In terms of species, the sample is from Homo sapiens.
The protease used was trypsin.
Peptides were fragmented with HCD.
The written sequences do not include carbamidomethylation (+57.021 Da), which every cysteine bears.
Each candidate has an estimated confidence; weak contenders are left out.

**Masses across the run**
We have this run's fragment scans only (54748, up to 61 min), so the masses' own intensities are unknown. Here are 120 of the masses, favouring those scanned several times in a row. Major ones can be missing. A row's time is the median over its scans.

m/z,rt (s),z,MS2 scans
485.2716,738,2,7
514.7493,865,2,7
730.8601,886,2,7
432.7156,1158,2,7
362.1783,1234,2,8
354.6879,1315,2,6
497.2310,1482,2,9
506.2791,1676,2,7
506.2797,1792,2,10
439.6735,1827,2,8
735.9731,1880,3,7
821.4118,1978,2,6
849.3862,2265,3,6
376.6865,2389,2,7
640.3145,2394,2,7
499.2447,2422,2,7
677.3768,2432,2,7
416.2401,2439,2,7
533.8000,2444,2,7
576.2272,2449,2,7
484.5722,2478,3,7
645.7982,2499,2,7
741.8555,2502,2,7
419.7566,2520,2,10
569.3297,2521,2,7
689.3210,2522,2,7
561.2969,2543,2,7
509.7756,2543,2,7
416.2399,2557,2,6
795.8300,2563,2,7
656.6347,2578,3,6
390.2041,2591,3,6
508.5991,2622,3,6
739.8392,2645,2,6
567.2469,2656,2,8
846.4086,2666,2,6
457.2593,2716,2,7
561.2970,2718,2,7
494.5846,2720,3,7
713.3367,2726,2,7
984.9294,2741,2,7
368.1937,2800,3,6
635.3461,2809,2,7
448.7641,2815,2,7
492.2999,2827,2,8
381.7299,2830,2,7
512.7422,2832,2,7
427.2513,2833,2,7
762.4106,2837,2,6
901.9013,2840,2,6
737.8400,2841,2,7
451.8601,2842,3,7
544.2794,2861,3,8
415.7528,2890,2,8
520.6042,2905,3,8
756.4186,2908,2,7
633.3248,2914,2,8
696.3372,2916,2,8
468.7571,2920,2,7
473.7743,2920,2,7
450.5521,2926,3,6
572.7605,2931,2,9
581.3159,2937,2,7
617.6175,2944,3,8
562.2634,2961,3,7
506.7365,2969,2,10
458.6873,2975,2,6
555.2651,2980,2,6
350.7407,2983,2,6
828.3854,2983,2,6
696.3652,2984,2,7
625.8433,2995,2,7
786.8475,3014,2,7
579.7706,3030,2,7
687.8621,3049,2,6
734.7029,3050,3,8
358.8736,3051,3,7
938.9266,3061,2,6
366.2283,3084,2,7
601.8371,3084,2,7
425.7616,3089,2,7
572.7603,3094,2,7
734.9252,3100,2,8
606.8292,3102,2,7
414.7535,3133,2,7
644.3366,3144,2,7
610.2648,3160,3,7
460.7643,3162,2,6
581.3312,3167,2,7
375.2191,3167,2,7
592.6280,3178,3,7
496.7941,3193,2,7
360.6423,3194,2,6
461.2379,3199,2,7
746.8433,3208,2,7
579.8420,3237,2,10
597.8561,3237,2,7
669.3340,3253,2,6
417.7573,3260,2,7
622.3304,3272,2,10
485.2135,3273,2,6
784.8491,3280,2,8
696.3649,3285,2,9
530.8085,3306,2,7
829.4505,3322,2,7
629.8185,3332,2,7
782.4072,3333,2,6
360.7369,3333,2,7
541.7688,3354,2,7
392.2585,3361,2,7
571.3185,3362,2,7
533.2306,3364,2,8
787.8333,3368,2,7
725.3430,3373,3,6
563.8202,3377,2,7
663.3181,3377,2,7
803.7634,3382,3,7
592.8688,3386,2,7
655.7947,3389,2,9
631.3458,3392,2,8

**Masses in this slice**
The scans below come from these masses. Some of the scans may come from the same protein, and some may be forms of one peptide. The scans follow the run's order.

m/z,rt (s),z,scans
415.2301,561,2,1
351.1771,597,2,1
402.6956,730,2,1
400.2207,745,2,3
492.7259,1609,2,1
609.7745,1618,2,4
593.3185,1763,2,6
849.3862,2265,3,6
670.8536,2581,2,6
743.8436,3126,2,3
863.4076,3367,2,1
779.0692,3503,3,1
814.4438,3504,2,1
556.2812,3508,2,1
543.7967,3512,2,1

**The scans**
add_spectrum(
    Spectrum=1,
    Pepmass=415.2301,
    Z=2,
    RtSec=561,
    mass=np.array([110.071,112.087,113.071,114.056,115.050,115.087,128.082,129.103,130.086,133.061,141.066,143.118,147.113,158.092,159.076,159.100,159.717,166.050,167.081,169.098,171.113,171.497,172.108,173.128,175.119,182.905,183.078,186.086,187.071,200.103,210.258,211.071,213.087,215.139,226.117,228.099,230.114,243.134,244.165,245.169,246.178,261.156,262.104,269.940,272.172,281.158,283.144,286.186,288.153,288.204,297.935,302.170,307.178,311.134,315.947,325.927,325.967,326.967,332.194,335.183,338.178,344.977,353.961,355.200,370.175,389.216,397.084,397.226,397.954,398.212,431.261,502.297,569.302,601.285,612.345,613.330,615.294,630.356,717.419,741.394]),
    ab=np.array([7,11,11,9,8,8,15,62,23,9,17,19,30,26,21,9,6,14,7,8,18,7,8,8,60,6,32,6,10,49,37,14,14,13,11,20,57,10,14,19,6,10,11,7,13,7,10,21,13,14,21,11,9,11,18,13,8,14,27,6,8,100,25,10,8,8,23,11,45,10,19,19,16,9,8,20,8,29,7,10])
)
First choice: AQQAVANK [99%]
Source protein: Double-stranded RNA-binding protein Staufen homolog 2 (STAU2, Q9NUL3)
Annotated peaks: 147.113 y1 | 261.156 y2 | 332.194 y3 | 431.261 y4 | 502.297 y5 | 630.356 y6 | 200.103 b2 | 569.302 b6 | 129.103 y1-18 | 130.086 y1-17 | 613.330 y6-17 | 741.394 y7-17 | 183.078 b2-17 | 311.134 b3-17 | 172.108 a2

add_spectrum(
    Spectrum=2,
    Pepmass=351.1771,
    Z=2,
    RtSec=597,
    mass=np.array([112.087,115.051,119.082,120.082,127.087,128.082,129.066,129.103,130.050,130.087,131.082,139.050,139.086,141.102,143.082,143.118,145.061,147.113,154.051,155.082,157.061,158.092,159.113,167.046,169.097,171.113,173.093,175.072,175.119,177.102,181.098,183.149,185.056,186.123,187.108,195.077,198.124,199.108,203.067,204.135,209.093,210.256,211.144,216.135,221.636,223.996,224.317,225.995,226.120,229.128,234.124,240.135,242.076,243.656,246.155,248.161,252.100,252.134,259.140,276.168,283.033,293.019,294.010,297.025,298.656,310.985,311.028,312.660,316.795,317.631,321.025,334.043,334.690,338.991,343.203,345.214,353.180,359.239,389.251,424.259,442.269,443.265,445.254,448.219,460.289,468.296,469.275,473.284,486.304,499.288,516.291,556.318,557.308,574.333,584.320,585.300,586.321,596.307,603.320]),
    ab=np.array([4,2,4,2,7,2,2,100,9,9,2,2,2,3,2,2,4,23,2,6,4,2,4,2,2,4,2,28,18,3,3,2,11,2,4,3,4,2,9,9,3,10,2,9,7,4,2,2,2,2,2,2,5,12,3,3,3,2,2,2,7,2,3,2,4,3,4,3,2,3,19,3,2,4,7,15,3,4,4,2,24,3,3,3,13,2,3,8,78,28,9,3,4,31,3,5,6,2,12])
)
First choice: DSGPPTK [99%]
Source protein: Nuclear ubiquitous casein and cyclin-dependent kinase substrate 1 (NUCKS1, Q9H1E3)
Annotated peaks: 147.113 y1 | 248.161 y2 | 345.214 y3 | 442.269 y4 | 221.636 y4^2+ | 499.288 y5 | 586.321 y6 | 203.067 b2 | 129.103 y1-18 | 130.087 y1-17 | 424.259 y4-18 | 185.056 b2-18 | 242.076 b3-18 | 175.072 a2 | 252.134 internal-GPP | 353.180 internal-GPPT

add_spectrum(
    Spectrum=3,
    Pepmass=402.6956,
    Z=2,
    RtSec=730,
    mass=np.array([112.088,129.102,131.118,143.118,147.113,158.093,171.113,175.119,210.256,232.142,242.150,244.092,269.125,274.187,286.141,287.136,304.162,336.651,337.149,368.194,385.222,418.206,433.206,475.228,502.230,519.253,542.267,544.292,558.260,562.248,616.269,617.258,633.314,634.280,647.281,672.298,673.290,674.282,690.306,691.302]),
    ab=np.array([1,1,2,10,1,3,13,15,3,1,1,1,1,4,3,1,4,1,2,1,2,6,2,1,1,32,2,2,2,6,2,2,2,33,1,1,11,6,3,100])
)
First choice: LGDTNER [99%]
Source protein: Large ribosomal subunit protein bL17m (MRPL17, Q9NRX2)
Annotated peaks: 175.119 y1 | 304.162 y2 | 418.206 y3 | 519.253 y4 | 634.280 y5 | 691.302 y6 | 171.113 b2 | 286.141 b3 | 158.093 y1-17 | 287.136 y2-17 | 502.230 y4-17 | 616.269 y5-18 | 617.258 y5-17 | 673.290 y6-18 | 337.149 y6-18^2+ | 143.118 a2 | 244.092 internal-NE | 112.088 imm. R-17

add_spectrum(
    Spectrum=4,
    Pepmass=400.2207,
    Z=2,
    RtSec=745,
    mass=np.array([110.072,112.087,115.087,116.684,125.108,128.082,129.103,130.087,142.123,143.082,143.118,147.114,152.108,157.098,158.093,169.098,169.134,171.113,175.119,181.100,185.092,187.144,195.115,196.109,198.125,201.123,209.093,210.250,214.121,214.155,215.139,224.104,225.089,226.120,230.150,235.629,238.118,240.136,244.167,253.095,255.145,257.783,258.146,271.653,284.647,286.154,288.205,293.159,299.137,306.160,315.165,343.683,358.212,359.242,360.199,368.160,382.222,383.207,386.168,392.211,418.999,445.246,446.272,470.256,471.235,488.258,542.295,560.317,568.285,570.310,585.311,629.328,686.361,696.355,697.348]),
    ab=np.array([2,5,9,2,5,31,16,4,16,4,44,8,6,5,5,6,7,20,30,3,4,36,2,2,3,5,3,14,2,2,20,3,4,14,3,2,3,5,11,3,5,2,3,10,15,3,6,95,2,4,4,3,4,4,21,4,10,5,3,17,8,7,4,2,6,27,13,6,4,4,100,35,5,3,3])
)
First choice: AVSPSNPK [99%]
Source protein: Ensconsin (MAP7, Q14244)
Annotated peaks: 147.114 y1 | 244.167 y2 | 358.212 y3 | 445.246 y4 | 542.295 y5 | 271.653 y5^2+ | 629.328 y6 | 315.165 y6^2+ | 171.113 b2 | 258.146 b3 | 129.103 y1-18 | 130.087 y1-17 | 214.121 y4-18^2+ | 306.160 y6-18^2+ | 240.136 b3-18 | 143.118 a2 | 230.150 a3 | 299.137 internal-PSN | 386.168 internal-SPSN

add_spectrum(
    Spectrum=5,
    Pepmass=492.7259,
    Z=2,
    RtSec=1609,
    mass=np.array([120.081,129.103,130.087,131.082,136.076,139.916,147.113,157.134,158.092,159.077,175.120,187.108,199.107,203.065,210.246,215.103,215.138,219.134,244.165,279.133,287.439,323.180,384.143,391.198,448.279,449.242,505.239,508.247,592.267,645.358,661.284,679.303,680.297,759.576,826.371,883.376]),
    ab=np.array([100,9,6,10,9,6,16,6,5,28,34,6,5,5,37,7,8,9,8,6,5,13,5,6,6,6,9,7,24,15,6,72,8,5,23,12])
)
First choice: TGFSSNSER [99%]
Source protein: Protein phosphatase 1G (PPM1G, O15355)
Annotated peaks: 175.120 y1 | 391.198 y3 | 505.239 y4 | 592.267 y5 | 679.303 y6 | 826.371 y7 | 159.077 b2 | 158.092 y1-17 | 131.082 a2 | 120.081 imm. F

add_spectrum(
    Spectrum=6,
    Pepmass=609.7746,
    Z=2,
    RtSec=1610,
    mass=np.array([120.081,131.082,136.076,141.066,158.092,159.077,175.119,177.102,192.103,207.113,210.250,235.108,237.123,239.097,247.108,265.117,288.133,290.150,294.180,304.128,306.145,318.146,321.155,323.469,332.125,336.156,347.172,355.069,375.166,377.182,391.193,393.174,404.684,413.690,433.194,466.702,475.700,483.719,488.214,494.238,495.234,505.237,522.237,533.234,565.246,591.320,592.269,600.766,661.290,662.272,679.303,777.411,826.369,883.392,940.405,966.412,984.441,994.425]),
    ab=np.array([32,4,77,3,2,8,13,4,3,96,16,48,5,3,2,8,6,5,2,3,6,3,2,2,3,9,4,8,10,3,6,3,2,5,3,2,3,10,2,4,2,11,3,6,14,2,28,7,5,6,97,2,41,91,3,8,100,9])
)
Relative to scan 5, the neutral mass is about 234.10 Da heavier. The peaks in common include scan 5's y1, y3, y4, y5, y6 and y7. Moved by the same mass: scan 5's b2 to 393.174 (b4 here).
First choice: AYTGFSSNSER [99%]
Source protein: Protein phosphatase 1G (PPM1G, O15355)
Annotated peaks: 175.119 y1 | 391.193 y3 | 505.237 y4 | 592.269 y5 | 679.303 y6 | 826.369 y7 | 413.690 y7^2+ | 883.392 y8 | 984.441 y9 | 235.108 b2 | 336.156 b3 | 393.174 b4 | 158.092 y1-17 | 488.214 y4-17 | 661.290 y6-18 | 662.272 y6-17 | 404.684 y7-18^2+ | 433.194 y8-18^2+ | 483.719 y9-18^2+ | 565.246 y10-18^2+ | 318.146 b3-18 | 375.166 b4-18 | 522.237 b5-18 | 207.113 a2 | 600.766 precursor-18^2+ | 131.082 internal-TG-28 | 141.066 internal-TG-18 | 159.077 internal-TG | 237.123 internal-YT-28 | 247.108 internal-YT-18 | 265.117 internal-YT | 288.133 internal-TGF-18 | 306.145 internal-TGF | 120.081 imm. F | 136.076 imm. Y

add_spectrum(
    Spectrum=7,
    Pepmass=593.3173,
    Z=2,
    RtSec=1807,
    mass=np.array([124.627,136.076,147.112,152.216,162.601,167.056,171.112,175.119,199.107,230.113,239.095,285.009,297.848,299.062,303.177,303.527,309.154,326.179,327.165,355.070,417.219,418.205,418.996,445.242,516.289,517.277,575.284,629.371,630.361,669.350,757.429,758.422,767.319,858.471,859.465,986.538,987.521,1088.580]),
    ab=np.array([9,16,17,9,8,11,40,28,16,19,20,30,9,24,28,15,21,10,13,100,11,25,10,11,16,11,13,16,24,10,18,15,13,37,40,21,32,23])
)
First choice: PTAGLAGTGVQ(deam)GR [50%] or PTGADLLTPGSR selected as M+1 [5%]
Source protein: Isoform 2 of Structure-specific endonuclease subunit EME2 (EME2, A4GXA9-2), if the peptide is right
Annotated peaks for the first candidate: 175.119 y1 | 517.277 y5 | 859.465 y9 | 987.521 y11 | 1088.580 y12 | 199.107 b2 | 327.165 b4 | 669.350 b8 | 309.154 b4-18 | 171.112 a2 | 230.113 internal-TAG

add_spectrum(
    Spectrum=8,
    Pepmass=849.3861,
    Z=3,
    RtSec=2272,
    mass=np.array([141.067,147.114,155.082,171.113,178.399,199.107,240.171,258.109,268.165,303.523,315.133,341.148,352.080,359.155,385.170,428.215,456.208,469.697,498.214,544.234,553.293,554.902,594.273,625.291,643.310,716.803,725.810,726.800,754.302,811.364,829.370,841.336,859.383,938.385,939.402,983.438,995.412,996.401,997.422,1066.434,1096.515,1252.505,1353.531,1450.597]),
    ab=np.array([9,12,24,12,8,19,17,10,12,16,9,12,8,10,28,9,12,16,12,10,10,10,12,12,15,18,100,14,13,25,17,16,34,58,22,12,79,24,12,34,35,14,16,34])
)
First choice: GTEAGQVGEPGIPTGEAGPSCSSASDK [99%]
Source protein: Protein phosphatase 1G (PPM1G, O15355)
Annotated peaks: 147.114 y1 | 594.273 y6 | 754.302 y7 | 841.336 y8 | 938.385 y9 | 469.697 y9^2+ | 995.412 y10 | 498.214 y10^2+ | 1066.434 y11 | 1252.505 y13 | 1450.597 y15 | 725.810 y15^2+ | 859.383 y18^2+ | 359.155 b4 | 544.234 b6 | 643.310 b7 | 829.370 b9 | 983.438 b11 | 1096.515 b12 | 716.803 y15-18^2+ | 141.067 b2-18 | 341.148 b4-18 | 625.291 b7-18 | 811.364 b9-18 | 155.082 internal-PG | 171.113 internal-GI | 199.107 internal-PT | 258.109 internal-EAG | 268.165 internal-PGI | 385.170 internal-PTGE | 456.208 internal-PTGEA

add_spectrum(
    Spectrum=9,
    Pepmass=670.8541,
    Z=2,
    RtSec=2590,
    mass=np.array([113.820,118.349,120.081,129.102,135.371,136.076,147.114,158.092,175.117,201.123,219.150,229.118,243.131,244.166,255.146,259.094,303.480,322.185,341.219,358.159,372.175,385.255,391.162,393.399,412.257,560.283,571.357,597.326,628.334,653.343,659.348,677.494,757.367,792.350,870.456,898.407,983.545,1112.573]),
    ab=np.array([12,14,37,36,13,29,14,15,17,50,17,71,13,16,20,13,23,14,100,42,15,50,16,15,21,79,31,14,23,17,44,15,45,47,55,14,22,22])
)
First choice: VEELIESEAPPK [99%]
Source protein: Protein ARK2N (ARK2N, Q96B23)
Annotated peaks: 147.114 y1 | 244.166 y2 | 341.219 y3 | 412.257 y4 | 628.334 y6 | 757.367 y7 | 870.456 y8 | 983.545 y9 | 1112.573 y10 | 229.118 b2 | 358.159 b3 | 129.102 y1-18 | 201.123 a2 | 259.094 internal-EE | 372.175 internal-EEL

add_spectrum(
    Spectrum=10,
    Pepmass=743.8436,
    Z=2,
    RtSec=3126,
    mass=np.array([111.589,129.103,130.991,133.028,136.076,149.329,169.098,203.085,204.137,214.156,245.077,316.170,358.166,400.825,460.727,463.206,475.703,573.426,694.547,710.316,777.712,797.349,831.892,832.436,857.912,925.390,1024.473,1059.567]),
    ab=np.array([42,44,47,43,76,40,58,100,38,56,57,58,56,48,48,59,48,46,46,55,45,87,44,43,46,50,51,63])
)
First choice: MAIM(ox)VQSPM(ox)FDGK [99%]
Source protein: Poly [ADP-ribose] polymerase 1 (PARP1, P09874)
Annotated peaks: 204.137 y2 | 710.316 y6 | 797.349 y7 | 1024.473 y9 | 203.085 b2 | 316.170 b3 | 463.206 b4 | 129.103 y1-18

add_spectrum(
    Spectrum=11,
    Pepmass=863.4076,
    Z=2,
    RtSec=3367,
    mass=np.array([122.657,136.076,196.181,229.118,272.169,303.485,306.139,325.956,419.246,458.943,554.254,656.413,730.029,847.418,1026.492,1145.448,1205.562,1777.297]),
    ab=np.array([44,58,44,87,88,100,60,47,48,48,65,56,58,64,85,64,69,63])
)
First choice: LDEYTQEEIDAFPR [90%]
Source protein: Large ribosomal subunit protein uL13m (MRPL13, Q9BYD1)
Annotated peaks: 272.169 y2 | 419.246 y3 | 847.418 y7 | 1205.562 y10 | 229.118 b2 | 136.076 imm. Y

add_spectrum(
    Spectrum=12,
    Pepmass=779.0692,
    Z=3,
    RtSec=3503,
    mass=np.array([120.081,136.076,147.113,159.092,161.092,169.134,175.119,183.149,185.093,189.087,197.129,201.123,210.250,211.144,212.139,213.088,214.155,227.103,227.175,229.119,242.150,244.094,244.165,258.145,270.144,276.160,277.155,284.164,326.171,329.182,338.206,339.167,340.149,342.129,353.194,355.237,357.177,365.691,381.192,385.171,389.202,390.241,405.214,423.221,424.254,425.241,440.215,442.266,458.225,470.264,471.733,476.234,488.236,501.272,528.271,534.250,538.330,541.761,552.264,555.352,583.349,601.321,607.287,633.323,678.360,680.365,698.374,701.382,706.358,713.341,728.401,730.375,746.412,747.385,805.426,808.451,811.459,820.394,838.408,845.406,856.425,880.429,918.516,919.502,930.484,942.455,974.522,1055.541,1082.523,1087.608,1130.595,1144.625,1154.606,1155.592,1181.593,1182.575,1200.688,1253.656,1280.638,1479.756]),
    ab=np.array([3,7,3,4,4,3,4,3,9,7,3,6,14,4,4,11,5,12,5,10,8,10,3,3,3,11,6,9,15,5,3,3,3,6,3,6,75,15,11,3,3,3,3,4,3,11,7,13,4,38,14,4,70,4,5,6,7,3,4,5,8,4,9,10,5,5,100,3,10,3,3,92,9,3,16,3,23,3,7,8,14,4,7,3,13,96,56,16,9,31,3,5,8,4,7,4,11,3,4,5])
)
First choice: TSLSSPPWPEVVLPDPVEETR [99%]
Source protein: Large ribosomal subunit protein bL21m (MRPL21, Q7Z2W9)
Annotated peaks: 175.119 y1 | 405.214 y3 | 534.250 y4 | 633.323 y5 | 730.375 y6 | 365.691 y6^2+ | 845.406 y7 | 942.455 y8 | 471.733 y8^2+ | 1055.541 y9 | 528.271 y9^2+ | 1154.606 y10 | 1253.656 y11 | 1479.756 y13 | 930.484 y16^2+ | 189.087 b2 | 389.202 b4 | 476.234 b5 | 856.425 b8 | 1082.523 b10 | 1181.593 b11 | 1280.638 b12 | 713.341 y6-17 | 357.177 y6-17^2+ | 284.164 b3-18 | 458.225 b5-18 | 838.408 b8-18 | 161.092 a2 | 326.171 internal-PEV | 381.192 internal-PPW | 425.241 internal-PEVV | 607.287 internal-PPWPE | 706.358 internal-PPWPEV | 159.092 imm. W
Probably mixed in: LDQLIYIPLPDEK (2+), giving 147.113 y1 | 229.119 b2 | 470.264 b4 | 488.236 y4 | 583.349 b5 | 601.321 y5 | 698.374 y6 | 746.412 b6 | 811.459 y7 | 974.522 y8 | 1087.608 y9 | 1200.688 y10

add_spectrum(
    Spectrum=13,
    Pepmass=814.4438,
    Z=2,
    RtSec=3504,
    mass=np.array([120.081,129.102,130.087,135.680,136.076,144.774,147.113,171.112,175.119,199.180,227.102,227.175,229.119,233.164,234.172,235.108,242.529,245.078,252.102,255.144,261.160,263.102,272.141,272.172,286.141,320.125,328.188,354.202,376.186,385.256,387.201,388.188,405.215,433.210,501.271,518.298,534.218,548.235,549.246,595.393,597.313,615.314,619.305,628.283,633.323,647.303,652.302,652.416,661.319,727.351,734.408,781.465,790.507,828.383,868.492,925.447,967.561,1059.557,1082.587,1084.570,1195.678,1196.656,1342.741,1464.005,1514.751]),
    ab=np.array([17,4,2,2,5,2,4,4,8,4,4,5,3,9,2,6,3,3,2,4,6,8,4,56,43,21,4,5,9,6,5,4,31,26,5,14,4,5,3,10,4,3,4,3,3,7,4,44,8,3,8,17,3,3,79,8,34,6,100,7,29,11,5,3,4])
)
First choice: IGDFIDVSEGPLIPR [99%]
Source protein: Large ribosomal subunit protein mL39 (MRPL39, Q9NYK5)
Annotated peaks: 175.119 y1 | 272.172 y2 | 385.256 y3 | 595.393 y5 | 652.416 y6 | 781.465 y7 | 868.492 y8 | 967.561 y9 | 1082.587 y10 | 1195.678 y11 | 1342.741 y12 | 171.112 b2 | 286.141 b3 | 433.210 b4 | 661.319 b6 | 255.144 y2-17 | 405.215 a4 | 633.323 a6 | 199.180 internal-LI-28 | 227.175 internal-LI | 229.119 internal-ID | 233.164 internal-FI-28 | 235.108 internal-DF-28 | 261.160 internal-FI | 263.102 internal-DF | 320.125 internal-GDF | 328.188 internal-IDV | 376.186 internal-DFI | 120.081 imm. F

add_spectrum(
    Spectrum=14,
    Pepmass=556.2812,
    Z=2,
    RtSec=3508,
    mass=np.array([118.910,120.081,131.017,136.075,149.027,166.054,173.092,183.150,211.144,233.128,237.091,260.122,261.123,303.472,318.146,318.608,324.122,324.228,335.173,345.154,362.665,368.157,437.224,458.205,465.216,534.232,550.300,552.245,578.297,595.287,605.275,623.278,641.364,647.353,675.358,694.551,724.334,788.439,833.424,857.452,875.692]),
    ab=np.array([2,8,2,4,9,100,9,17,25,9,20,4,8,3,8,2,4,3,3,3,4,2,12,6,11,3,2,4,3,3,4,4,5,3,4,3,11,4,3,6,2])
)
First choice: LPLPYGFSAM(ox) [99%]
Source protein: Protein phosphatase 1G (PPM1G, O15355)
Annotated peaks: 166.054 y1 | 237.091 y2 | 324.122 y3 | 211.144 b2 | 324.228 b3 | 641.364 b6 | 788.439 b7 | 173.092 y2-64 | 260.122 y3-64 | 724.334 y7-64 | 857.452 b8-18 | 183.150 a2 | 233.128 internal-PY-28 | 261.123 internal-PY | 318.146 internal-PYG | 465.216 internal-PYGF | 552.245 internal-PYGFS | 120.081 imm. F | 136.075 imm. Y

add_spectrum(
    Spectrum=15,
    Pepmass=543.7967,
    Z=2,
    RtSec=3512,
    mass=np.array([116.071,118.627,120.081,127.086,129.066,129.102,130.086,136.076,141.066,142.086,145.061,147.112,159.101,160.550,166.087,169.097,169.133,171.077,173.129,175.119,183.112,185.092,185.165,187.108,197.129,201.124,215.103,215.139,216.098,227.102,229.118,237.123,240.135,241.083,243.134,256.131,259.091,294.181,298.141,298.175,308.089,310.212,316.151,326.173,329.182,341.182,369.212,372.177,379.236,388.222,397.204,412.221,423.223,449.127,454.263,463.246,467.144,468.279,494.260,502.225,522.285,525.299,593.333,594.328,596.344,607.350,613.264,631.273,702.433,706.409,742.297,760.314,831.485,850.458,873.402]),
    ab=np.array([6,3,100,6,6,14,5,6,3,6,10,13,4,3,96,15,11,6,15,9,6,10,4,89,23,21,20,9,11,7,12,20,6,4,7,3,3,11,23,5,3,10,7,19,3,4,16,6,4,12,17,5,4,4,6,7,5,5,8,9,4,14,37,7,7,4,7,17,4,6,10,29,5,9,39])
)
First choice: APEVPVISGAF [99%]
Source protein: Large ribosomal subunit protein mL39 (MRPL39, Q9NYK5)
Annotated peaks: 166.087 y1 | 237.123 y2 | 169.097 b2 | 298.141 b3 | 397.204 b4 | 494.260 b5 | 593.333 b6 | 706.409 b7 | 850.458 b9 | 369.212 a4 | 216.098 internal-SGA | 310.212 internal-PVI | 326.173 internal-PEV | 329.182 internal-ISGA | 423.223 internal-PEVP | 454.263 internal-PVISG | 525.299 internal-PVISGA | 120.081 imm. F

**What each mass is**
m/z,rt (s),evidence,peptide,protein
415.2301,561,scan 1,AQQAVANK,STAU2
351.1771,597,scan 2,DSGPPTK,NUCKS1
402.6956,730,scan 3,LGDTNER,MRPL17
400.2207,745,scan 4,AVSPSNPK,MAP7
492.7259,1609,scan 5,TGFSSNSER,PPM1G
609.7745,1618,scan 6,AYTGFSSNSER,PPM1G
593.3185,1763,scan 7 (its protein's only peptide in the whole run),PTAGLAGTGVQ(deam)GR (only a guess),"EME2, if the peptide is right (rests on one peptide)"
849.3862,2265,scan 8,GTEAGQVGEPGIPTGEAGPSCSSASDK,PPM1G
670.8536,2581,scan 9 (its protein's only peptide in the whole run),VEELIESEAPPK,ARK2N (rests on one peptide)
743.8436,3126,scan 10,MAIM(ox)VQSPM(ox)FDGK,PARP1
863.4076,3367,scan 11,LDEYTQEEIDAFPR,MRPL13
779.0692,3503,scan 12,TSLSSPPWPEVVLPDPVEETR,MRPL21
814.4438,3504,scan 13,IGDFIDVSEGPLIPR,MRPL39
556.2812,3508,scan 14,LPLPYGFSAM(ox),PPM1G
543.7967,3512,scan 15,APEVPVISGAF,MRPL39

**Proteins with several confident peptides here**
- Scans 5, 6, 8 and 14: 4 peptides of Protein phosphatase 1G (PPM1G, O15355). These scans cover residues 23-32 and 210-247 of its 546 residues.
- Scans 13 and 15: 2 peptides of Large ribosomal subunit protein mL39 (MRPL39, Q9NYK5). These scans cover residues 169-179 and 257-271 of its 338 residues.